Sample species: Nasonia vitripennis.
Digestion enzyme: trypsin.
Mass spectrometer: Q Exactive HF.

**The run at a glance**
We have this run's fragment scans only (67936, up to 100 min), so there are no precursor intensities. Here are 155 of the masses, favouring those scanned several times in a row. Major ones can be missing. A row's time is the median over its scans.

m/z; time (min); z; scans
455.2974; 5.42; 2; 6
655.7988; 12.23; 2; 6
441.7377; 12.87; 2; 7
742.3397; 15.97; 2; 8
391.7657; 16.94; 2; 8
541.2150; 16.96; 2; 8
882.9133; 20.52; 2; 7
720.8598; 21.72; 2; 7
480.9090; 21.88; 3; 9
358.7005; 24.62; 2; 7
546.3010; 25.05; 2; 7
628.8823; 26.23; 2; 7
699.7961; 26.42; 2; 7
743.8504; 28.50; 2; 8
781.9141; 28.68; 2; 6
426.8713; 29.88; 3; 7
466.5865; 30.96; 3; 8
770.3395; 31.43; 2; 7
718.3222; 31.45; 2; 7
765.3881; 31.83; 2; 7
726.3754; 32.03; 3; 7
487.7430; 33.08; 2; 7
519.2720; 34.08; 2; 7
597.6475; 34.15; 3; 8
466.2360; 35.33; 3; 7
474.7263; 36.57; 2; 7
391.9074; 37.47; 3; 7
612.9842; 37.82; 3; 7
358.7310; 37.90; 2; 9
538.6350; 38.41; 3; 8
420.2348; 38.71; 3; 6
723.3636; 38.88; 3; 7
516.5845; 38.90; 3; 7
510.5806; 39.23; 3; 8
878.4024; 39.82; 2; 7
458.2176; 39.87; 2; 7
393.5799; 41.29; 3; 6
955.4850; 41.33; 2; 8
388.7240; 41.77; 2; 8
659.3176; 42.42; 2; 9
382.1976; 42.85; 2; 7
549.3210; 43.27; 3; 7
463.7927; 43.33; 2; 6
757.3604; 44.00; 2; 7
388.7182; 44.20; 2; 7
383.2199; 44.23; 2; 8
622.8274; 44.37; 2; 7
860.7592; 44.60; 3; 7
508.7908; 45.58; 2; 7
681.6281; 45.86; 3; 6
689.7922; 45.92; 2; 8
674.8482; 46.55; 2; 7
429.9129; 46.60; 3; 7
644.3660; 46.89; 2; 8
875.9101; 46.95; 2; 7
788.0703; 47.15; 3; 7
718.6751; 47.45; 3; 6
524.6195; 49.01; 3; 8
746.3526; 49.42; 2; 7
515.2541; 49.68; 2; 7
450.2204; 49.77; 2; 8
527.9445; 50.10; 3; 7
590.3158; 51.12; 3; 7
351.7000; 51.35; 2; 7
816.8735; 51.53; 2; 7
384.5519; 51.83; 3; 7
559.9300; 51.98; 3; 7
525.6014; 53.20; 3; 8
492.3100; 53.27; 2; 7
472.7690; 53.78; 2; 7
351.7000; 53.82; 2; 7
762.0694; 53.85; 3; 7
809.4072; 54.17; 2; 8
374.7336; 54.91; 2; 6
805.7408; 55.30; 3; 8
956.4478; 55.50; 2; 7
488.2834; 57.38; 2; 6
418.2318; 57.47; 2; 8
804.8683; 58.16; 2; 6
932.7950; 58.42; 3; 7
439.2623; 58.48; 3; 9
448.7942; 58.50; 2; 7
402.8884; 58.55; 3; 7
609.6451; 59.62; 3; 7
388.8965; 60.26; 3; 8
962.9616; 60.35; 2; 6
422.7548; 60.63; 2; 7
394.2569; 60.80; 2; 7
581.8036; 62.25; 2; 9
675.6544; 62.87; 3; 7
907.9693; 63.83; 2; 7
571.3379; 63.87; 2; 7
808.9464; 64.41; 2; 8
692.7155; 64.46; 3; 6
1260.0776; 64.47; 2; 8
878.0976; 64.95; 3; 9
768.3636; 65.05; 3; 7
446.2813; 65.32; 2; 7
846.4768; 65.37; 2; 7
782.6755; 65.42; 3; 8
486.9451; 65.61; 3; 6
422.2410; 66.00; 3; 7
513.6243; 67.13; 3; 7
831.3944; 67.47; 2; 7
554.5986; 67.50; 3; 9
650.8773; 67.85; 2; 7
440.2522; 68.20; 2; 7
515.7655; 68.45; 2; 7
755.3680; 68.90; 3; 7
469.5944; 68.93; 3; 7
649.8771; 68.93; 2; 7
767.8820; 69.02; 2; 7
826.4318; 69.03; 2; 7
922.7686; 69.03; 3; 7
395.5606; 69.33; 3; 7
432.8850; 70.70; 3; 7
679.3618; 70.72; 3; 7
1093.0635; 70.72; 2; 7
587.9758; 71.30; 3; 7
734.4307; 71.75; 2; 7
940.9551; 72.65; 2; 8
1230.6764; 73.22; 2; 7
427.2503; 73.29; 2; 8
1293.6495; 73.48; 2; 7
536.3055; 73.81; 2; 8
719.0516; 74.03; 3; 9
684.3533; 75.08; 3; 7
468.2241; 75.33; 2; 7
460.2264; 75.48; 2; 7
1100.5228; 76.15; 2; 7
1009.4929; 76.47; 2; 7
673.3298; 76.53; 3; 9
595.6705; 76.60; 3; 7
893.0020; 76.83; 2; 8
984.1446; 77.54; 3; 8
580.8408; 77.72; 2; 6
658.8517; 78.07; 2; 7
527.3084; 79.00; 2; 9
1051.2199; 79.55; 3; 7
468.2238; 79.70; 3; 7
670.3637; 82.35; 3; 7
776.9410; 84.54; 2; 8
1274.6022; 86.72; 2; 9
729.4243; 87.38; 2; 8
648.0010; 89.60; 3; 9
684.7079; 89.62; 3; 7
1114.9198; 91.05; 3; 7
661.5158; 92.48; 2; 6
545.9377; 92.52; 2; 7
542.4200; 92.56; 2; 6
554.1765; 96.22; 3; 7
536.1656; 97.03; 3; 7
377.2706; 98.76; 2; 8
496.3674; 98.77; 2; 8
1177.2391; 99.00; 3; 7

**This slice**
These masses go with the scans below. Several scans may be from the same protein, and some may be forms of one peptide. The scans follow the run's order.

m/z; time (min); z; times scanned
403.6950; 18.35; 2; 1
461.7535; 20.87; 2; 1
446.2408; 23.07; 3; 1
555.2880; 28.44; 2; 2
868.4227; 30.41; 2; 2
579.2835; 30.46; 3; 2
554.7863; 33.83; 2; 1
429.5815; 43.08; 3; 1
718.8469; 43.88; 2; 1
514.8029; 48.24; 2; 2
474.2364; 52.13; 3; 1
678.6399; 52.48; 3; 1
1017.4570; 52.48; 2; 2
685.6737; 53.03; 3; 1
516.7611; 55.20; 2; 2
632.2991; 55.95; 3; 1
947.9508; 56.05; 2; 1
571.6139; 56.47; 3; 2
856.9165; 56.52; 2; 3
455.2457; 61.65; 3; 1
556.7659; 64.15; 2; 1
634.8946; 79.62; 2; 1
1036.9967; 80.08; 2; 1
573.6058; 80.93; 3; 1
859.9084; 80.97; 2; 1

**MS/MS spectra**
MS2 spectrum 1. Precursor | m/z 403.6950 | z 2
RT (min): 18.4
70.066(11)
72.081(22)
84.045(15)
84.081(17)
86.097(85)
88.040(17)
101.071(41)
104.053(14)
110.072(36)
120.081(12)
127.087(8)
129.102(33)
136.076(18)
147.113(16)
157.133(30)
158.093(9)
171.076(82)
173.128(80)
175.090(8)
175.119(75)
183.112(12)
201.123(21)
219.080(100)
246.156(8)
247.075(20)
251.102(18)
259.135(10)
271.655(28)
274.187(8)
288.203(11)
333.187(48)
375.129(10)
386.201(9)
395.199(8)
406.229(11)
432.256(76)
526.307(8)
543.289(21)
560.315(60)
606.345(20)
Putative peptide: DMQVSAR
Posterior probability: 0.99
Protein: pyridoxal 5'-phosphate synthase (100678935, A0A7M7QIQ2)
Ion assignments: a2 at 219.080; y4 at 432.256; y1 at 175.119; y5 at 560.315; y3 at 333.187; immonium Q at 101.071; y5-H2O 2+ at 271.655; immonium V at 72.081; y5-NH3 at 543.289; b2 at 247.075; a1 at 88.040; immonium Q-NH3 at 84.045; immonium M at 104.053; b3 at 375.129; y1-NH3 at 158.093; int. QVSA at 386.201; y2 at 246.156

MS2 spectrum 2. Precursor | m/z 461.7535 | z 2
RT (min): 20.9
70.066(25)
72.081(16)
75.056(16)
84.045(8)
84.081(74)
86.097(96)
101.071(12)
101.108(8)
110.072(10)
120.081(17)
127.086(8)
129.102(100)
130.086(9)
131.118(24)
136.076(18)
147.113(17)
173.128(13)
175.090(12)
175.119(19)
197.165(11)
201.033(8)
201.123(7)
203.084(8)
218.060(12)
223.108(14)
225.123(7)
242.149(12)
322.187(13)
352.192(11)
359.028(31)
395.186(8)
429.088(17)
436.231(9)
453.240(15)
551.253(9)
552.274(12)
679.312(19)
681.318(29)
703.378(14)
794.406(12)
Putative peptide: KIETEFR
Posterior probability: 0.99
Protein: Mesencephalic astrocyte-derived neurotrophic factor homolog (A0A7M7GE03)
Ion assignments: immonium L/I at 86.097; immonium K-NH3 at 84.081; y5 at 681.318; y1 at 175.119; immonium F at 120.081; p-NH3 2+ at 453.240; y2 at 322.187; y6 at 794.406; y4 at 552.274; a1 at 101.108; immonium E-H2O at 84.045

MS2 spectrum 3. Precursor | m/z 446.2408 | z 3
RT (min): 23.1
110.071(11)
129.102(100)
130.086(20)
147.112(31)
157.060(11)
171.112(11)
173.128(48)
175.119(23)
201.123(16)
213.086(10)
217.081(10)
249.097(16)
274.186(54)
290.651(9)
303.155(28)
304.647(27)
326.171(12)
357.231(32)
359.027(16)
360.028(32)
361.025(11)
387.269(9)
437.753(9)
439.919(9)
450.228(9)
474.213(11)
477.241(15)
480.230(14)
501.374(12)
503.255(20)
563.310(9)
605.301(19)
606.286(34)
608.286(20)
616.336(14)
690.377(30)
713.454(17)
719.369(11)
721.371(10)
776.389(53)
Putative peptide: ARHDQLLNDVR
Posterior probability: 0.99
Protein: pyridoxal 5'-phosphate synthase (100678935, A0A7M7QIQ2)
Ion assignments: y2 at 274.186; b5 2+ at 304.647; y1 at 175.119; b5 at 608.286; y4 at 503.255; b4 at 480.230; y5 at 616.336; immonium H at 110.071; b6 at 721.371

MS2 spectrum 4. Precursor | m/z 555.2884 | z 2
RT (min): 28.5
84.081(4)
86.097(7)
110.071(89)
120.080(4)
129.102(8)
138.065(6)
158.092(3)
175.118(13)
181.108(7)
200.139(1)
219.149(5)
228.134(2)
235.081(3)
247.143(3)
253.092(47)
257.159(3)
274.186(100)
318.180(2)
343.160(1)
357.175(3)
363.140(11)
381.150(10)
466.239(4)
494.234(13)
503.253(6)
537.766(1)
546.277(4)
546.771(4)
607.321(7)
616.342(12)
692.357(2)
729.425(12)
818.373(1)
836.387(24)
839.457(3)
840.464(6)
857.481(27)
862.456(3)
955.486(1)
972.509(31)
Relative to scan 3, this peptide measures about 227.14 Da lighter. Shared peaks include scan 3's y1, y2, y4 and y5. Moved by the same mass: scan 3's b4 to 253.092 (b2 here), b5 to 381.150 (b3 here), b6 to 494.234 (b4 here).
Putative peptide: HDQLLNDVR
Posterior probability: 0.99
Protein: pyridoxal 5'-phosphate synthase (100678935, A0A7M7QIQ2)
Ion assignments: y2 at 274.186; immonium H at 110.071; b2 at 253.092; y8 at 972.509; y7 at 857.481; b7 at 836.387; y1 at 175.118; b4 at 494.234; y5 at 616.342; y6 at 729.425; b3-H2O at 363.140; b3 at 381.150; immonium L/I at 86.097; b5 at 607.321; y4 at 503.253; p-NH3 2+ at 546.771; a4 at 466.239; p-H2O 2+ at 546.277; b2-H2O at 235.081; y1-NH3 at 158.092; int. DQL at 357.175; y2-NH3 at 257.159; int. LN at 228.134; y8-NH3 at 955.486; b7-H2O at 818.373; int. LND at 343.160; int. LN-CO at 200.139

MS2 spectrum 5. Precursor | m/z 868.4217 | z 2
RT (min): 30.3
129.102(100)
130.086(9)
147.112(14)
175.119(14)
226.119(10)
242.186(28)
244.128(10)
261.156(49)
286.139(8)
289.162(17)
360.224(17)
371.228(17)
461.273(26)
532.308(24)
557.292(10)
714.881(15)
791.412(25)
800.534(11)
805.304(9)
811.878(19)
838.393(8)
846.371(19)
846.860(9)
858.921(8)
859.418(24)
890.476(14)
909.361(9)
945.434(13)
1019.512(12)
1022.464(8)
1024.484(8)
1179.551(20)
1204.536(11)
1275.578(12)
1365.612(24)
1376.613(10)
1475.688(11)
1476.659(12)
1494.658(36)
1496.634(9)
Putative peptide: LKEGEC(cam)EVC(cam)VATVNK
Posterior probability: 0.99
Protein: Mesencephalic astrocyte-derived neurotrophic factor homolog (A0A7M7GE03)
Ion assignments: y1-H2O at 129.102; y2 at 261.156; y13 at 1494.658; b2 at 242.186; y4 at 461.273; y7 at 791.412; y12 at 1365.612; p-H2O 2+ at 859.418; y5 at 532.308; y10 at 1179.551; b7 at 846.371; y14 2+ at 811.878; y3 at 360.224; b3 at 371.228; y8 at 890.476; y1 at 147.112; b8 at 945.434; y13-H2O at 1476.659; b11 at 1275.578; y9 at 1019.512; b10 at 1204.536; b13 at 1475.688; b12 at 1376.613; y2-NH3 at 244.128; b5 at 557.292; y1-NH3 at 130.086

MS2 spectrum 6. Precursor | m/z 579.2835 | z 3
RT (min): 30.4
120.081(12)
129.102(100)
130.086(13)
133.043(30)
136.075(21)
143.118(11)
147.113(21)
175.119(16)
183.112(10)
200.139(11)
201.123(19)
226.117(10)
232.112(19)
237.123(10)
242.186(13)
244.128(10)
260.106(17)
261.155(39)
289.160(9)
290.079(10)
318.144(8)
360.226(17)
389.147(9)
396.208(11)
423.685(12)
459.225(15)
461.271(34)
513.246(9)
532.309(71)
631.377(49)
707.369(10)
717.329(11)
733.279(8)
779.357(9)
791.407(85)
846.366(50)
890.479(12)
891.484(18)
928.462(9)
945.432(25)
The same neutral mass as scan 5, in a different charge state and at about the same time. Shared peaks include scan 5's b8, y1, y2, y3, y4, y5, y7 and y8.
Putative peptide: LKEGEC(cam)EVC(cam)VATVNK
Posterior probability: 0.99
Protein: Mesencephalic astrocyte-derived neurotrophic factor homolog (A0A7M7GE03)
Ion assignments: y1-H2O at 129.102; y7 at 791.407; y5 at 532.309; b7 at 846.366; y6 at 631.377; y2 at 261.155; y4 at 461.271; immonium C(cam) at 133.043; b8 at 945.432; y1 at 147.113; int. VC(cam)-CO at 232.112; int. TV at 201.123; y3 at 360.226; int. VC(cam) at 260.106; b2 at 242.186; y1-NH3 at 130.086; y8 at 890.479; b7 2+ at 423.685; y7 2+ at 396.208; b6 at 717.329; int. TV-H2O at 183.112; int. EC(cam) at 290.079; y2-NH3 at 244.128; int. C(cam)EV at 389.147

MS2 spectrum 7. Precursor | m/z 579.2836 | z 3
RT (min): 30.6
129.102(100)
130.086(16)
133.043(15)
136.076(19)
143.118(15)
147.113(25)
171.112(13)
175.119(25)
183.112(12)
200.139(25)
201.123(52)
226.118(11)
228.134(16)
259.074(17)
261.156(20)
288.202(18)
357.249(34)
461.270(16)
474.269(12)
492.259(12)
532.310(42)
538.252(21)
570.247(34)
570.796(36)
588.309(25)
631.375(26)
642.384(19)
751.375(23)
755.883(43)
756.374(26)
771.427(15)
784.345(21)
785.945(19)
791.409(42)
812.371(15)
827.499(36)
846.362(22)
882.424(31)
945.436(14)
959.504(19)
Same neutral mass as scan 5, at another charge and at about the same time. Recurring here: that scan's b7, b8, y1, y2, y4, y5 and y7.
Putative peptide: LKEGEC(cam)EVC(cam)VATVNK
Posterior probability: 0.99
Protein: Mesencephalic astrocyte-derived neurotrophic factor homolog (A0A7M7GE03)
Ion assignments: y1-H2O at 129.102; y7 at 791.409; y5 at 532.310; y6 at 631.375; y1 at 147.113; b7 at 846.362; y2 at 261.156; y4 at 461.270; y1-NH3 at 130.086; immonium C(cam) at 133.043; b8 at 945.436

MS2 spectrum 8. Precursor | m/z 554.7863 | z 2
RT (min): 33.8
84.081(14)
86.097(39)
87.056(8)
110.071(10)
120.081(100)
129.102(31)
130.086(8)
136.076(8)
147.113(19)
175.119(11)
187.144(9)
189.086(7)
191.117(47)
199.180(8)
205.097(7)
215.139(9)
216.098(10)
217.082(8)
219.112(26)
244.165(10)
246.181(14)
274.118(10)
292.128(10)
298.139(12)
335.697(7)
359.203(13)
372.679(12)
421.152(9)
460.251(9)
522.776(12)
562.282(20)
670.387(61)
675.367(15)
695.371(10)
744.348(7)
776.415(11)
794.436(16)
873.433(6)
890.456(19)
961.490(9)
Putative peptide: FANTLSNDVK
Posterior probability: 0.99
Protein: Mesencephalic astrocyte-derived neurotrophic factor homolog (A0A7M7GE03)
Ion assignments: immonium F at 120.081; a2 at 191.117; immonium L/I at 86.097; y1-H2O at 129.102; b2 at 219.112; y5 at 562.282; y8 at 890.456; y1 at 147.113; y6 at 675.367; immonium K-NH3 at 84.081; y2 at 246.181; y7 at 776.415; int. NT at 216.098; int. TL-CO at 187.144; y9 at 961.490; int. TL at 215.139; immonium N at 87.056; y1-NH3 at 130.086; y8-NH3 at 873.433
Likely co-fragmented peptide: FGSM(ox)PLTPSR (2+), giving y1 at 175.119; b2 at 205.097; b3 at 292.128; y3 at 359.203; y4 at 460.251; y6 at 670.387

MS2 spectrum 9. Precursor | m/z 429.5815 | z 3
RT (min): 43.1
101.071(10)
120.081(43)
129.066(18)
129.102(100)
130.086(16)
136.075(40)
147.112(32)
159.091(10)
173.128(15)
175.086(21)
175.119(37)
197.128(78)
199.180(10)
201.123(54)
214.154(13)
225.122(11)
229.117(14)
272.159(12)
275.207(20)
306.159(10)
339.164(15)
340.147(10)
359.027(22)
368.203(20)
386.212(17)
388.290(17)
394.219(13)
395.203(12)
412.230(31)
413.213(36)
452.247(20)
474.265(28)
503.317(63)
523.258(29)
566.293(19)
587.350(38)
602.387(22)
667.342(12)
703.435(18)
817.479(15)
Putative peptide: QIDLNTVDLKK
Posterior probability: 0.99
Protein: Mesencephalic astrocyte-derived neurotrophic factor homolog (A0A7M7GE03)
Ion assignments: y1-H2O at 129.102; y4 at 503.317; y1 at 147.112; y5 at 602.387; b4-H2O at 452.247; y2 at 275.207; b5-H2O at 566.293; y6 at 703.435; y3 at 388.290; y1-NH3 at 130.086; b3-H2O at 339.164; y7 at 817.479; a2 at 214.154; b6-H2O at 667.342; b2-NH3 at 225.122; a1 at 101.071; b3-NH3 at 340.147

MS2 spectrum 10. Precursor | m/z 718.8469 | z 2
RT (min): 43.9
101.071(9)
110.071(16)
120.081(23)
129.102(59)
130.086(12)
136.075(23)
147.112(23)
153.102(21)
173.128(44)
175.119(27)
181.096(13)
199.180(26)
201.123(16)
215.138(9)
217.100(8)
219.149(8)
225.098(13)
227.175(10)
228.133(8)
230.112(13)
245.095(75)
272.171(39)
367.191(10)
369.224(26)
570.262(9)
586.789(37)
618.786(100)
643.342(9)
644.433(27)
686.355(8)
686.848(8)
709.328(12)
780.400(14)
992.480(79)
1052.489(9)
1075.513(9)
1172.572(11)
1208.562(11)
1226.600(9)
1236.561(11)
Putative peptide: SLPM(ox)PDHYIGYK
Posterior probability: 0.99
Protein: pyridoxal 5'-phosphate synthase (100678935, A0A7M7QIQ2)
Ion assignments: y10 2+ at 618.786; y8 at 992.480; int. PM(ox) at 245.095; y1-H2O at 129.102; a2 at 173.128; y10-CH4SO 2+ at 586.789; immonium Y at 136.075; y1 at 147.112; b2 at 201.123; immonium H at 110.071; y6 at 780.400; y1-NH3 at 130.086; y10-CH4SO at 1172.572; y10 at 1236.561; b9-H2O at 1052.489; y9-CH4SO at 1075.513; y9 2+ at 570.262; y5 at 643.342; p-CH4SO 2+ at 686.848; int. PM(ox)-CO at 217.100

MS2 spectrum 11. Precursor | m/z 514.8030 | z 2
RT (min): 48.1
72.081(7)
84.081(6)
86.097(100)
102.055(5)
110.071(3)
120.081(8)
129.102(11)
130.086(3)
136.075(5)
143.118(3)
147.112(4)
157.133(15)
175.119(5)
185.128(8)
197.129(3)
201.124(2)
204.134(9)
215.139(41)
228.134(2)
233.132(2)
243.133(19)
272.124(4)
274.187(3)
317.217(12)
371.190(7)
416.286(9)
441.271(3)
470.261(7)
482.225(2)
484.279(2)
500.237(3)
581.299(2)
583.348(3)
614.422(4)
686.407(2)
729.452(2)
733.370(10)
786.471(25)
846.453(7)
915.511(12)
Putative peptide: IEGDVVVLGK
Posterior probability: 0.99
Protein: pyridoxal 5'-phosphate synthase (100678935, A0A7M7QIQ2)
Ion assignments: immonium L/I at 86.097; a2 at 215.139; y8 at 786.471; b2 at 243.133; y3 at 317.217; y9 at 915.511; y1-H2O at 129.102; y4 at 416.286; y2 at 204.134; int. GDVV at 371.190; immonium V at 72.081; immonium K-NH3 at 84.081; immonium E at 102.055; int. GDV at 272.124; y1 at 147.112; y6 at 614.422; y1-NH3 at 130.086; y7 at 729.452

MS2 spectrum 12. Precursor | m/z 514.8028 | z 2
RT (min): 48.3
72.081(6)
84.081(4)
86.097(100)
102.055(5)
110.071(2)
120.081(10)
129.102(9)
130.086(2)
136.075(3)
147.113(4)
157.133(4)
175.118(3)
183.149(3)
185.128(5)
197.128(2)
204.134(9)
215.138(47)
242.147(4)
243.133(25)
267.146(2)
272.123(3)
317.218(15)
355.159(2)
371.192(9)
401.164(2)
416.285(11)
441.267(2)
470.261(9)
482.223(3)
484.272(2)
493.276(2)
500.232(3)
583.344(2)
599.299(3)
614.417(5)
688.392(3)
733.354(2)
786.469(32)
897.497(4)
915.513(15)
The same precursor as scan 11 and at about the same time. Recurring here: that scan's b2, y1, y2, y3, y4, y6, y8 and y9.
Putative peptide: IEGDVVVLGK
Posterior probability: 0.99
Protein: pyridoxal 5'-phosphate synthase (100678935, A0A7M7QIQ2)
Ion assignments: immonium L/I at 86.097; a2 at 215.138; y8 at 786.469; b2 at 243.133; y3 at 317.218; y9 at 915.513; y4 at 416.285; y2 at 204.134; y1-H2O at 129.102; int. GDVV at 371.192; immonium V at 72.081; y6 at 614.417; immonium E at 102.055; immonium K-NH3 at 84.081; y1 at 147.113; y9-H2O at 897.497; int. GDV at 272.123; int. EGDV at 401.164; y1-NH3 at 130.086

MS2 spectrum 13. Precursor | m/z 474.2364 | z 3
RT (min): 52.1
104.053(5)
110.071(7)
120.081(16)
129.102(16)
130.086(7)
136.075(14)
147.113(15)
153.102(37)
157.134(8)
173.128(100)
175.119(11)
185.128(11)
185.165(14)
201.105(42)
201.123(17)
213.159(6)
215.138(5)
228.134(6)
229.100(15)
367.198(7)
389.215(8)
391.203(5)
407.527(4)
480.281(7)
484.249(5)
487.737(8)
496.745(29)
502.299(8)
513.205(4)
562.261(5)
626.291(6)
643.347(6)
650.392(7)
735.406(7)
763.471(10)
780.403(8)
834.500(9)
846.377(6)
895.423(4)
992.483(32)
Against scan 10, this peptide measures about 15.99 Da lighter. Recurring here: that scan's b2, y1, y5, y6 and y8. Moved by the same mass, divided by the ion's charge: scan 10's y9 2+ to 562.261.
Putative peptide: SLPMPDHYIGYK
Posterior probability: 0.99
Protein: pyridoxal 5'-phosphate synthase (100678935, A0A7M7QIQ2)
Ion assignments: a2 at 173.128; int. PM-CO at 201.105; y8 at 992.483; y8 2+ at 496.745; b2 at 201.123; y1-H2O at 129.102; int. PM at 229.100; y1 at 147.113; immonium Y at 136.075; y8-H2O 2+ at 487.737; y6 at 780.403; immonium H at 110.071; y1-NH3 at 130.086; y3 at 367.198; y4 at 480.281; y5 at 643.347; int. PDHYI at 626.291; y9 2+ at 562.261; immonium M at 104.053; int. PDHY at 513.205; y7 at 895.423; y10 3+ at 407.527

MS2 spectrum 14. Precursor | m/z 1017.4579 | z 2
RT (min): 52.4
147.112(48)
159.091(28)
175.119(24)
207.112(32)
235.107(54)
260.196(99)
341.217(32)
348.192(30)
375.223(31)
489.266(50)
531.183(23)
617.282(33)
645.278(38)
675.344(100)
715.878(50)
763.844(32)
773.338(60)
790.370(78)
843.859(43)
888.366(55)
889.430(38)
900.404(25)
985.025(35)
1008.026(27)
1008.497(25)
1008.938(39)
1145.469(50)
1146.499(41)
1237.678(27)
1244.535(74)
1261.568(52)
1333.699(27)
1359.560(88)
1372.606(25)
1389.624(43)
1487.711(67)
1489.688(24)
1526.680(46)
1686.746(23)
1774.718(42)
Putative peptide: AYIC(cam)HQDQEVDWNDLK
Posterior probability: 0.99
Protein: pyridoxal 5'-phosphate synthase (100678935, A0A7M7QIQ2)
Ion assignments: y5 at 675.344; y2 at 260.196; b11 at 1359.560; y6 at 790.370; b10 at 1244.535; b6 at 773.338; b7 at 888.366; b2 at 235.107; y10 at 1261.568; b9 at 1145.469; y4 at 489.266; y1 at 147.112; y12 at 1526.680; y11 at 1389.624; y13 2+ at 843.859; b14 at 1774.718; p-NH3 2+ at 1008.938; b5 at 645.278; a5 at 617.282; a2 at 207.112; y12 2+ at 763.844; y3 at 375.223; b3 at 348.192; immonium W at 159.091; y11-NH3 at 1372.606; y14 2+ at 900.404; int. DWND at 531.183

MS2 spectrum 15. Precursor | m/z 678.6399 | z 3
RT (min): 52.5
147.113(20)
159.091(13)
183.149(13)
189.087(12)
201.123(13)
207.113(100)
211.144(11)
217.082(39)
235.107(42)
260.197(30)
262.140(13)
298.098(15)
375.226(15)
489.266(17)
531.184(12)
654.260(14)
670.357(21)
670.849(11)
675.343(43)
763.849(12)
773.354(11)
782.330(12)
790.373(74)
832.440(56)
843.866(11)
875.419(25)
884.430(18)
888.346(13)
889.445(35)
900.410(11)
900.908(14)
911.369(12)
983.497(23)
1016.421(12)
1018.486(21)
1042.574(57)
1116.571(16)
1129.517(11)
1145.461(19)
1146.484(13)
Same neutral mass as scan 14, in a different charge state and at about the same time. Recurring here: scan 14's y2, y3, y4, y5, y6, y12 2+, y13 2+ and y14 2+.
Putative peptide: AYIC(cam)HQDQEVDWNDLK
Posterior probability: 0.99
Protein: pyridoxal 5'-phosphate synthase (100678935, A0A7M7QIQ2)
Ion assignments: a2 at 207.113; y6 at 790.373; y5 at 675.343; b2 at 235.107; y7 at 889.445; y2 at 260.197; y8 at 1018.486; y1 at 147.113; b9 at 1145.461; y4 at 489.266; y3 at 375.226; int. C(cam)H at 298.098; y14 2+ M+1 at 900.908; immonium W at 159.091; b8 at 1016.421; int. DWND at 531.184; y12 2+ at 763.849; y9-NH3 at 1129.517; y14 2+ at 900.410; b6 at 773.354; y13 2+ at 843.866

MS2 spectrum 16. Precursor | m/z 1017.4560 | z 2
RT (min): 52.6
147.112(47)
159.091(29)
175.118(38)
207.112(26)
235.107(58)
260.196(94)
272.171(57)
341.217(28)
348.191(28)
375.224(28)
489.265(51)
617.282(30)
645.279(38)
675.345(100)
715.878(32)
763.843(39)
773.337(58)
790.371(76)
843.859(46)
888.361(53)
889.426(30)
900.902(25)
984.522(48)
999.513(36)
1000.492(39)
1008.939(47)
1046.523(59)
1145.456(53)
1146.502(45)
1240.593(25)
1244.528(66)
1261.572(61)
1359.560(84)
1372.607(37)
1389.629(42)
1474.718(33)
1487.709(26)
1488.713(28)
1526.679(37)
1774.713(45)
The same neutral mass as scan 15, at another charge and at about the same time. Shared peaks include scan 15's y1, y2, y3, y4, y5, y6, y12 2+ and y13 2+.
Putative peptide: AYIC(cam)HQDQEVDWNDLK
Posterior probability: 0.99
Protein: pyridoxal 5'-phosphate synthase (100678935, A0A7M7QIQ2)
Ion assignments: y5 at 675.345; y2 at 260.196; b11 at 1359.560; y6 at 790.371; b10 at 1244.528; y10 at 1261.572; b6 at 773.337; b2 at 235.107; b9 at 1145.456; b7 at 888.361; y4 at 489.265; p-NH3 2+ at 1008.939; y1 at 147.112; y13 2+ at 843.859; b14 at 1774.713; y11 at 1389.629; y12 2+ at 763.843; b5 at 645.279; y11-NH3 at 1372.607; y12 at 1526.679; a5 at 617.282; immonium W at 159.091; y3 at 375.224; b3 at 348.191; a2 at 207.112

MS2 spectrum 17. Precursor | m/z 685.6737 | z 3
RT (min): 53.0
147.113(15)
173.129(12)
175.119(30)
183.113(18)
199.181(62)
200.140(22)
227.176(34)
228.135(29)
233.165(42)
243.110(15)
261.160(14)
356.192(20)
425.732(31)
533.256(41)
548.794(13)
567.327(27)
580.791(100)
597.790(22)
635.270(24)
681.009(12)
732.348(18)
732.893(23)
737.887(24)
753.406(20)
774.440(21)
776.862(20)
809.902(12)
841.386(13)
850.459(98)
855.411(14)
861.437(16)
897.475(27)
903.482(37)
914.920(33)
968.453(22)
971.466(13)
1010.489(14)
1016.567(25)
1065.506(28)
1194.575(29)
Putative peptide: ILFEKDDPSC(cam)PWTYKR
Posterior probability: 0.99
Protein: pyridoxal 5'-phosphate synthase (100678935, A0A7M7QIQ2)
Ion assignments: y6 at 850.459; a2 at 199.181; int. LF-CO at 233.165; b2 at 227.176; y14 2+ at 914.920; y6 2+ at 425.732; y1 at 175.119; y9 at 1194.575; y4 at 567.327; y9 2+ at 597.790; y12 2+ at 776.862; y5 at 753.406; b7 at 861.437; y7 at 1010.489; int. LF at 261.160; y13 2+ at 841.386; y15 2+ at 971.466

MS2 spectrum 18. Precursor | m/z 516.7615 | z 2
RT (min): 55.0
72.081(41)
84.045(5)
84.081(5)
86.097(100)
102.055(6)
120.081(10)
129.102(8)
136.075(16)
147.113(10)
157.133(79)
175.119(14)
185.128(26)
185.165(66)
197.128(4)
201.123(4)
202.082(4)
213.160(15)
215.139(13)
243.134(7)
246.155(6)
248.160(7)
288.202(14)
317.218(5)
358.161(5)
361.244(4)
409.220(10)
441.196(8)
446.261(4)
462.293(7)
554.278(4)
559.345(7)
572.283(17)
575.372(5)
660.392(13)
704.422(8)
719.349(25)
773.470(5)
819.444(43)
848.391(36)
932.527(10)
Putative peptide: AIEFYYAR
Posterior probability: 0.99
Protein: pyridoxal 5'-phosphate synthase (100678935, A0A7M7QIQ2)
Ion assignments: immonium L/I at 86.097; a2 at 157.133; y6 at 848.391; b2 at 185.128; y5 at 719.349; y4 at 572.283; immonium Y at 136.075; y1 at 175.119; int. IE-CO at 215.139; immonium F at 120.081; y3 at 409.220; int. IE at 243.134; immonium E at 102.055; y2 at 246.155; immonium E-H2O at 84.045
Likely co-fragmented peptide: VLDELTLTK (2+), giving y1 at 147.113; b2 at 213.160; y2 at 248.160; y3 at 361.244; y4 at 462.293; y5 at 575.372; y6 at 704.422; y7 at 819.444; y8 at 932.527

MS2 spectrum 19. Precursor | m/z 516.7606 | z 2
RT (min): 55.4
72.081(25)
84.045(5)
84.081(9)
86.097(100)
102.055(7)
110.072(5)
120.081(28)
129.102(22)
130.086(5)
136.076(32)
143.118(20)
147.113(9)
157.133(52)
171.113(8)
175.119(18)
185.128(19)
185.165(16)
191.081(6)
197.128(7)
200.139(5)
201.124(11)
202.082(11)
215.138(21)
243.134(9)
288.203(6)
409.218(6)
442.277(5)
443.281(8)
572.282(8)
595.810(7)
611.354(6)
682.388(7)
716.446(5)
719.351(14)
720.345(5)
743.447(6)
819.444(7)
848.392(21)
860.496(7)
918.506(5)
The same precursor as scan 18 and at about the same time. The peaks in common include that scan's b2, y1, y3, y4, y5 and y6.
Putative peptide: AIEFYYAR
Posterior probability: 0.99
Protein: pyridoxal 5'-phosphate synthase (100678935, A0A7M7QIQ2)
Ion assignments: immonium L/I at 86.097; a2 at 157.133; immonium Y at 136.076; immonium F at 120.081; int. IE-CO at 215.138; y6 at 848.392; b2 at 185.128; y1 at 175.119; y5 at 719.351; int. IE at 243.134; y4 at 572.282; immonium E at 102.055; y3 at 409.218; immonium E-H2O at 84.045

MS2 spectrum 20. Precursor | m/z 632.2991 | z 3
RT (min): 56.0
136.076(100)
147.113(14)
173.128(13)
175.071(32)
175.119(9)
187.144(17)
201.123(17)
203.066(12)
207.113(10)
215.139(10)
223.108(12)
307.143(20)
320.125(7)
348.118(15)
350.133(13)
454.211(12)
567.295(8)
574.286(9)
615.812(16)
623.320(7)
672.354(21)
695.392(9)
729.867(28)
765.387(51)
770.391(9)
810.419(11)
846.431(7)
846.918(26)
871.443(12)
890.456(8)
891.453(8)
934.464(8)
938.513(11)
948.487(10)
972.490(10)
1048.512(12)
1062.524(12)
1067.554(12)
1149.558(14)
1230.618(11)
Putative peptide: DSYADLYEKDKLFC(cam)K
Posterior probability: 0.99
Protein: pyridoxal 5'-phosphate synthase (100678935, A0A7M7QIQ2)
Ion assignments: immonium Y at 136.076; y12 2+ at 765.387; a2 at 175.071; y11 2+ at 729.867; y13 2+ at 846.918; y10 2+ at 672.354; y2 at 307.143; y9 2+ at 615.812; b3-H2O at 348.118; y1 at 147.113; int. YAD at 350.133; b2 at 203.066; y8 at 1067.554; y3 at 454.211; y7 at 938.513; y6 at 810.419; y9 at 1230.618; y5 at 695.392; y4 at 567.295

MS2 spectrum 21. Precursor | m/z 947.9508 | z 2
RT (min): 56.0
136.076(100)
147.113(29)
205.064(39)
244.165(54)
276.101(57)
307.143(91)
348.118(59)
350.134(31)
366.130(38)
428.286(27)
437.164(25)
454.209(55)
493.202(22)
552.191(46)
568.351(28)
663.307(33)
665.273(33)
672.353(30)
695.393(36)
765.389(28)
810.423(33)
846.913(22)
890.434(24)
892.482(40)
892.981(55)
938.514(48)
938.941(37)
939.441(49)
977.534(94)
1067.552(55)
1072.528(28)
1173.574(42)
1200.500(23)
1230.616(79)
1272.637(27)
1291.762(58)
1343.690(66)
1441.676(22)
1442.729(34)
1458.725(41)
Same neutral mass as scan 20, at another charge and at about the same time. The peaks in common include scan 20's y5, y6, y7, y8, y9, y10 2+, y12 2+ and y13 2+.
Putative peptide: DSYADLYEKDKLFC(cam)K
Posterior probability: 0.99
Protein: pyridoxal 5'-phosphate synthase (100678935, A0A7M7QIQ2)
Ion assignments: immonium Y at 136.076; y2 at 307.143; y9 at 1230.616; y10 at 1343.690; b3-H2O at 348.118; y8 at 1067.552; y3 at 454.209; p-NH3 2+ at 939.441; y7 at 938.514; b5 at 552.191; y11 at 1458.725; b3 at 366.130; p-H2O 2+ at 938.941; y5 at 695.393; y6 at 810.423; b6 at 665.273; int. YAD at 350.134; y10 2+ at 672.353; y1 at 147.113; y12 2+ at 765.389; b4 at 437.164; y14 2+ at 890.434; b10 at 1200.500; y13 2+ at 846.913; b12 at 1441.676

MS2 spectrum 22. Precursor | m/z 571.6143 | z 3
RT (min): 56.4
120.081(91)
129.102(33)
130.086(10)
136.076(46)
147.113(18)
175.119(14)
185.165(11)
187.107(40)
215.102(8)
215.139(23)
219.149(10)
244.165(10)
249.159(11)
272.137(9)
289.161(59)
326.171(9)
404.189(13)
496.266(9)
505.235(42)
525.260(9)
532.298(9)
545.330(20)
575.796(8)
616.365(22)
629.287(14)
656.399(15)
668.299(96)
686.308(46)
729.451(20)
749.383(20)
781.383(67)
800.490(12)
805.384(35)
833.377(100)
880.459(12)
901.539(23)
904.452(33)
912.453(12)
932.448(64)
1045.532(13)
Putative peptide: RIEDDGFVIYTDNR
Posterior probability: 0.99
Protein: pyridoxal 5'-phosphate synthase (100678935, A0A7M7QIQ2)
Ion assignments: b7 at 833.377; y5 at 668.299; immonium F at 120.081; y6 at 781.383; b8 at 932.448; y2 at 289.161; b6 at 686.308; immonium Y at 136.076; y4 at 505.235; a7 at 805.384; a8 at 904.452; y1 at 175.119; b5 at 629.287; b9 at 1045.532; y3 at 404.189; y7 at 880.459; y2-NH3 at 272.137
Likely co-fragmented peptide: EITALAPSTIK (2+), giving y1 at 147.113; y5 at 545.330; y6 at 616.365; y7 at 729.451; y8 at 800.490; y9 at 901.539

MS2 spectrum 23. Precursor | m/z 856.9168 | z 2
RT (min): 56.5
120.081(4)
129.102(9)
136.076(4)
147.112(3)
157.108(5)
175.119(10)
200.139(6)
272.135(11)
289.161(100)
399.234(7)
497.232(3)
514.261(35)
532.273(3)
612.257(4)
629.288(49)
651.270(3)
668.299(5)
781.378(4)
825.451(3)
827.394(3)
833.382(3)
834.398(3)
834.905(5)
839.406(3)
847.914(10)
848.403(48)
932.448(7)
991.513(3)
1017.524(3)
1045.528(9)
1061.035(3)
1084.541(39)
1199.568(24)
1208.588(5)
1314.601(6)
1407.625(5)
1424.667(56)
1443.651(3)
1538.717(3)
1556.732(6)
The same neutral mass as scan 22, at another charge and at about the same time. The peaks in common include scan 22's b5, b7, b8, b9, y1, y2, y5 and y6.
Putative peptide: RIEDDGFVIYTDNR
Posterior probability: 0.99
Protein: pyridoxal 5'-phosphate synthase (100678935, A0A7M7QIQ2)
Ion assignments: y2 at 289.161; b12 at 1424.667; b5 at 629.288; p-NH3 2+ at 848.403; y9 at 1084.541; b4 at 514.261; y10 at 1199.568; y2-NH3 at 272.135; y1 at 175.119; p-H2O 2+ at 847.914; b9 at 1045.528; b8 at 932.448; b3 at 399.234; y13 at 1556.732; y11 at 1314.601; b10 at 1208.588; y5 at 668.299; y1-H2O at 157.108; immonium F at 120.081; b5-NH3 at 612.257; y6 at 781.378; immonium Y at 136.076; b13 at 1538.717; y5-NH3 at 651.270; b7 at 833.382; b4-NH3 at 497.232

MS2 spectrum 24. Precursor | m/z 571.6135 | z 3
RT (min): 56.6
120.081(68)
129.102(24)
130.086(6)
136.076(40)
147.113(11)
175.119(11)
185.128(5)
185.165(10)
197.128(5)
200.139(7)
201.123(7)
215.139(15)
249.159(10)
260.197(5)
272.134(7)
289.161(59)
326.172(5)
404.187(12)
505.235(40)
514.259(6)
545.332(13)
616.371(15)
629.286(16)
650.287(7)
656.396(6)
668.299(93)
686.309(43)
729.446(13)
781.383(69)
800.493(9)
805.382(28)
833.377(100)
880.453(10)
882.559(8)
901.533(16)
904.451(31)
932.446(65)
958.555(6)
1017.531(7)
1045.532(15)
The same neutral mass as scan 23, in a different charge state and at about the same time. The peaks in common include scan 23's b5, b7, b8, b9, y1, y2, y5 and y6.
Putative peptide: RIEDDGFVIYTDNR
Posterior probability: 0.99
Protein: pyridoxal 5'-phosphate synthase (100678935, A0A7M7QIQ2)
Ion assignments: b7 at 833.377; y5 at 668.299; y6 at 781.383; immonium F at 120.081; b8 at 932.446; y2 at 289.161; b6 at 686.309; y4 at 505.235; immonium Y at 136.076; a8 at 904.451; a7 at 805.382; b5 at 629.286; b9 at 1045.532; y3 at 404.187; y1 at 175.119; y7 at 880.453; y5-H2O at 650.287; y2-NH3 at 272.134; a9 at 1017.531; b4 at 514.259

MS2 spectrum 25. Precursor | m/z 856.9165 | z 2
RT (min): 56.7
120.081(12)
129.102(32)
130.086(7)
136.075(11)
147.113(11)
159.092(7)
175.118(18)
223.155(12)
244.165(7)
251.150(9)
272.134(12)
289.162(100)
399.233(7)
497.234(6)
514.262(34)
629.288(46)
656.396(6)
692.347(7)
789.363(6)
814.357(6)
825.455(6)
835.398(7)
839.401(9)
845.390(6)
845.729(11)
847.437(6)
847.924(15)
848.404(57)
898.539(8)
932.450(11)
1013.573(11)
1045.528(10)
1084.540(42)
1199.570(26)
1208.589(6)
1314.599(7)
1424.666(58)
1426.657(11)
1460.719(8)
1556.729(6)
The same neutral mass as scan 24, in a different charge state and at about the same time. Shared peaks include that scan's b4, b5, b8, b9, y1 and y2.
Putative peptide: RIEDDGFVIYTDNR
Posterior probability: 0.99
Protein: pyridoxal 5'-phosphate synthase (100678935, A0A7M7QIQ2)
Ion assignments: y2 at 289.162; b12 at 1424.666; p-NH3 2+ at 848.404; b5 at 629.288; y9 at 1084.540; b4 at 514.262; y10 at 1199.570; y1 at 175.118; y2-NH3 at 272.134; immonium F at 120.081; b8 at 932.450; immonium Y at 136.075; b9 at 1045.528; b3 at 399.233; y11 at 1314.599; y13 at 1556.729; b10 at 1208.589; b4-NH3 at 497.234

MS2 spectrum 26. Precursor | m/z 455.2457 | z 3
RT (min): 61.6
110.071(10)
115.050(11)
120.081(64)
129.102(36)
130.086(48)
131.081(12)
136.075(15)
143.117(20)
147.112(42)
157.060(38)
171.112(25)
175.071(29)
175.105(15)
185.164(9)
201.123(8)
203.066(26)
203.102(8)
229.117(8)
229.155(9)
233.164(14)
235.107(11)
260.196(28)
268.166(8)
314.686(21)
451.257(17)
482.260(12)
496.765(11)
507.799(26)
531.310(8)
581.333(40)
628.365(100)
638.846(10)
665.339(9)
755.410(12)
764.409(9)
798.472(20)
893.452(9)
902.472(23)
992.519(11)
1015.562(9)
Putative peptide: SDFINRIEELK
Posterior probability: 0.99
Protein: Mesencephalic astrocyte-derived neurotrophic factor homolog (A0A7M7GE03)
Ion assignments: immonium F at 120.081; y1-NH3 at 130.086; y1 at 147.112; y9 2+ at 581.333; y1-H2O at 129.102; a2 at 175.071; y2 at 260.196; y8 2+ at 507.799; b2 at 203.066; y7 2+ at 451.257; y10 2+ at 638.846

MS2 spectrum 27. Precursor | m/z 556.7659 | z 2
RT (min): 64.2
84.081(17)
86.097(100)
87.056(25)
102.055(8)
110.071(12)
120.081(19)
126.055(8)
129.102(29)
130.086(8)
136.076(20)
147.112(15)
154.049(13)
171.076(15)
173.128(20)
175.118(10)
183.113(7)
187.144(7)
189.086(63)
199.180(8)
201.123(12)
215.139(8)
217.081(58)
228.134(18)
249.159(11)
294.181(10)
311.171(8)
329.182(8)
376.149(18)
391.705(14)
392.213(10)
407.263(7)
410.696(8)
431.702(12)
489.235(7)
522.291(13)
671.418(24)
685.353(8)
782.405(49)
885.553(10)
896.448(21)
Putative peptide: SENPYDLFK
Posterior probability: 0.99
Protein: pyridoxal 5'-phosphate synthase (100678935, A0A7M7QIQ2)
Ion assignments: immonium L/I at 86.097; a2 at 189.086; b2 at 217.081; y6 at 782.405; y1-H2O at 129.102; immonium N at 87.056; y7 at 896.448; immonium Y at 136.076; immonium F at 120.081; int. PYD at 376.149; immonium K-NH3 at 84.081; y1 at 147.112; y6 2+ at 391.705; y4 at 522.291; y2 at 294.181; y1-NH3 at 130.086; y5 at 685.353; immonium E at 102.055; int. PYDL at 489.235; y3 at 407.263

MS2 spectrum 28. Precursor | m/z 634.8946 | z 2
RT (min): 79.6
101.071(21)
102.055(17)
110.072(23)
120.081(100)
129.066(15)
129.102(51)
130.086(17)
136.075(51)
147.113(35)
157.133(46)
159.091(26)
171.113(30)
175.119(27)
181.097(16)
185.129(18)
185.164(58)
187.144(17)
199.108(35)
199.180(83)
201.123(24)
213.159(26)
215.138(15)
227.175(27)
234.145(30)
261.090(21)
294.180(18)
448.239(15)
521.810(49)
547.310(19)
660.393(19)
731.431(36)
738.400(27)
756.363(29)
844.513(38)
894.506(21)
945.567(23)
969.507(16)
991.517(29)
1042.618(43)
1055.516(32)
Putative peptide: IIPTIALVVDSK
Posterior probability: 0.99
Protein: Thioredoxin domain-containing protein 9 (A0A7M7QD02)
Ion assignments: a2 at 199.180; y1-H2O at 129.102; y10 2+ at 521.810; y10 at 1042.618; y8 at 844.513; y7 at 731.431; y1 at 147.113; y2 at 234.145; b2 at 227.175; y9 at 945.567; y6 at 660.393; y5 at 547.310; y1-NH3 at 130.086; y4 at 448.239

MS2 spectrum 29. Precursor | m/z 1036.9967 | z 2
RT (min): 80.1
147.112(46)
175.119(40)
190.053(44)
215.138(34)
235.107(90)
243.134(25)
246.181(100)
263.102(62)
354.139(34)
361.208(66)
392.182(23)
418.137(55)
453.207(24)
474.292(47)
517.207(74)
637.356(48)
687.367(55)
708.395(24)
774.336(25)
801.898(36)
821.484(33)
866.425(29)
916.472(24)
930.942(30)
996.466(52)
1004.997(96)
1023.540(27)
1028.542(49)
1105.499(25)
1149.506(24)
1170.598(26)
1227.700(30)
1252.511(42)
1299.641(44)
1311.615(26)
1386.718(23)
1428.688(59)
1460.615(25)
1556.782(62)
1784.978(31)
Putative peptide: (ac)-M(ox)NNVKEEFSDLAYIDVK
Posterior probability: 0.99
Protein: pyridoxal 5'-phosphate synthase (100678935, A0A7M7QIQ2)
Ion assignments: y2 at 246.181; p-CH4SO 2+ at 1004.997; int. FS at 235.107; b4 at 517.207; y3 at 361.208; y13 at 1556.782; y12 at 1428.688; b3 at 418.137; y5 at 637.356; y4 at 474.292; y1 at 147.112; y11 at 1299.641; b1 at 190.053; b10 at 1252.511; b3-CH4SO at 354.139; y7 at 821.484; y9 at 1023.540; y10 at 1170.598; b6 at 774.336; y6 at 708.395; b4-CH4SO at 453.207; int. YID at 392.182

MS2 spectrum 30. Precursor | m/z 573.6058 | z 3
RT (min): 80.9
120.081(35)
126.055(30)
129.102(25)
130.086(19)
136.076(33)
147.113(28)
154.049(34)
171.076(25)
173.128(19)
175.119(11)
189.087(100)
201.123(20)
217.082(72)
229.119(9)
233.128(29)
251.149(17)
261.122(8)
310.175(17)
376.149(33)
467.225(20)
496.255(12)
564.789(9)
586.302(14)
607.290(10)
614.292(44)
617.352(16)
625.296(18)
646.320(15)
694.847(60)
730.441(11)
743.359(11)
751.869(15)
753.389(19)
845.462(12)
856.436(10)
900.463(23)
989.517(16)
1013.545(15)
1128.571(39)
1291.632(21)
Relative to scan 27, this peptide measures about 606.28 Da heavier. The peaks in common include that scan's b2 and y1. Moved by the same mass, divided by the ion's charge: that scan's y2 to 900.463 (y6 here), y3 to 1013.545 (y7 here), y4 to 1128.571 (y8 here), y5 to 1291.632 (y9 here), y6 2+ to 694.847 (y10 2+ here).
Putative peptide: SENPYDLFKEWYK
Posterior probability: 0.99
Protein: pyridoxal 5'-phosphate synthase (100678935, A0A7M7QIQ2)
Ion assignments: a2 at 189.087; b2 at 217.082; y10 2+ at 694.847; y8 at 1128.571; immonium F at 120.081; int. PYD at 376.149; immonium Y at 136.076; int. PY-CO at 233.128; y1 at 147.113; y1-H2O at 129.102; y6 at 900.463; y9 at 1291.632; int. DL-CO at 201.123; y5 at 753.389; y1-NH3 at 130.086; y4 at 625.296; y2 at 310.175; y9 2+ at 646.320; y11 2+ at 751.869; y7 at 1013.545; y3 at 496.255; y11-NH3 2+ at 743.359; y4-H2O at 607.290; y8 2+ at 564.789; int. DL at 229.119; int. PY at 261.122
Likely co-fragmented peptide: HLSEFLGSDLDELIK (3+), giving b2 at 251.149; b4 at 467.225; b5 at 614.292; y5 at 617.352; y7 at 845.462; y9 at 989.517

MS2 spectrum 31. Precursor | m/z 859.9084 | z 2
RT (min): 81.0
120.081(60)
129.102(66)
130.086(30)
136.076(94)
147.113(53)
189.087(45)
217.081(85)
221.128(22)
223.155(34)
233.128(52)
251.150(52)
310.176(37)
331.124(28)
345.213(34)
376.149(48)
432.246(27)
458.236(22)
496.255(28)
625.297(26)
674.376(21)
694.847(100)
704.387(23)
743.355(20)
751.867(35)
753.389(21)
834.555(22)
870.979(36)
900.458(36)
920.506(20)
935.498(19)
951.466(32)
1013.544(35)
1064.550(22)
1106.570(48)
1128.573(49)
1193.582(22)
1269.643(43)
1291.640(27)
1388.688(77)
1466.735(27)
The same neutral mass as scan 30, in a different charge state and at about the same time. Recurring here: scan 30's y4, y5, y6, y7, y8, y9, y10 2+ and y11 2+.
Putative peptide: SENPYDLFKEWYK
Posterior probability: 0.99
Protein: pyridoxal 5'-phosphate synthase (100678935, A0A7M7QIQ2)
Ion assignments: y10 2+ at 694.847; immonium Y at 136.076; b2 at 217.081; y10 at 1388.688; y1-H2O at 129.102; immonium F at 120.081; y1 at 147.113; y8 at 1128.573; int. PYD at 376.149; a2 at 189.087; y2 at 310.176; y6 at 900.458; y7 at 1013.544; y11 2+ at 751.867; y1-NH3 at 130.086; y3 at 496.255; b3 at 331.124; y9 at 1291.640; y4 at 625.297; y5 at 753.389; y11-NH3 2+ at 743.355

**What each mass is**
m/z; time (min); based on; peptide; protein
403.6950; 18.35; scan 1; DMQVSAR; pyridoxal 5'-phosphate synthase (A0A7M7QIQ2)
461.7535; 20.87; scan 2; KIETEFR; Mesencephalic astrocyte-derived neurotrophic factor homolog (A0A7M7GE03)
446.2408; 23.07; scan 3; ARHDQLLNDVR; pyridoxal 5'-phosphate synthase (A0A7M7QIQ2)
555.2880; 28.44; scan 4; HDQLLNDVR; pyridoxal 5'-phosphate synthase (A0A7M7QIQ2)
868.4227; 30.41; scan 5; LKEGEC(cam)EVC(cam)VATVNK; Mesencephalic astrocyte-derived neurotrophic factor homolog (A0A7M7GE03)
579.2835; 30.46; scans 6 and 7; LKEGEC(cam)EVC(cam)VATVNK; Mesencephalic astrocyte-derived neurotrophic factor homolog (A0A7M7GE03)
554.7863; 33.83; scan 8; FANTLSNDVK; Mesencephalic astrocyte-derived neurotrophic factor homolog (A0A7M7GE03)
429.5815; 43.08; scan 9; QIDLNTVDLKK; Mesencephalic astrocyte-derived neurotrophic factor homolog (A0A7M7GE03)
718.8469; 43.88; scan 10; SLPM(ox)PDHYIGYK; pyridoxal 5'-phosphate synthase (A0A7M7QIQ2)
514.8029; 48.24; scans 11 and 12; IEGDVVVLGK; pyridoxal 5'-phosphate synthase (A0A7M7QIQ2)
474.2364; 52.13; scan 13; SLPMPDHYIGYK; pyridoxal 5'-phosphate synthase (A0A7M7QIQ2)
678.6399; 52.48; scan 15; AYIC(cam)HQDQEVDWNDLK; pyridoxal 5'-phosphate synthase (A0A7M7QIQ2)
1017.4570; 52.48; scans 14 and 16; AYIC(cam)HQDQEVDWNDLK; pyridoxal 5'-phosphate synthase (A0A7M7QIQ2)
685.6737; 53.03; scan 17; ILFEKDDPSC(cam)PWTYKR; pyridoxal 5'-phosphate synthase (A0A7M7QIQ2)
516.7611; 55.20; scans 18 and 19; AIEFYYAR; pyridoxal 5'-phosphate synthase (A0A7M7QIQ2)
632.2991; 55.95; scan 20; DSYADLYEKDKLFC(cam)K; pyridoxal 5'-phosphate synthase (A0A7M7QIQ2)
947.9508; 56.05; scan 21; DSYADLYEKDKLFC(cam)K; pyridoxal 5'-phosphate synthase (A0A7M7QIQ2)
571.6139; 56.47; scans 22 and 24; RIEDDGFVIYTDNR; pyridoxal 5'-phosphate synthase (A0A7M7QIQ2)
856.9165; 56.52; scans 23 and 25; RIEDDGFVIYTDNR; pyridoxal 5'-phosphate synthase (A0A7M7QIQ2)
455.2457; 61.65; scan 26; SDFINRIEELK; Mesencephalic astrocyte-derived neurotrophic factor homolog (A0A7M7GE03)
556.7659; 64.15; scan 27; SENPYDLFK; pyridoxal 5'-phosphate synthase (A0A7M7QIQ2)
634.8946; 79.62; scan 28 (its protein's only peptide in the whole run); IIPTIALVVDSK; Thioredoxin domain-containing protein 9 (A0A7M7QD02) (rests on one peptide)
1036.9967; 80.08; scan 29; (ac)-M(ox)NNVKEEFSDLAYIDVK; pyridoxal 5'-phosphate synthase (A0A7M7QIQ2)
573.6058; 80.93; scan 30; SENPYDLFKEWYK; pyridoxal 5'-phosphate synthase (A0A7M7QIQ2)
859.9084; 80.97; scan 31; SENPYDLFKEWYK; pyridoxal 5'-phosphate synthase (A0A7M7QIQ2)

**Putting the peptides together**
- Scans 1, 3, 4, 10, 11, 12, 13, 14, 15, 16, 17, 18, 19, 20, 21, 22, 23, 24, 25, 27, 29, 30 and 31: 13 peptides of pyridoxal 5'-phosphate synthase (100678935, A0A7M7QIQ2). These scans cover residues 1-30, 51-57, 63-76, 111-135, 138-164, 169-180, 185-192 and 200-215 of its 218 residues.
- Scans 2, 5, 6, 7, 8, 9 and 26: 5 peptides of Mesencephalic astrocyte-derived neurotrophic factor homolog (A0A7M7GE03). These scans cover residues 21-45, 50-56, 119-129 and 153-163 of its 174 residues.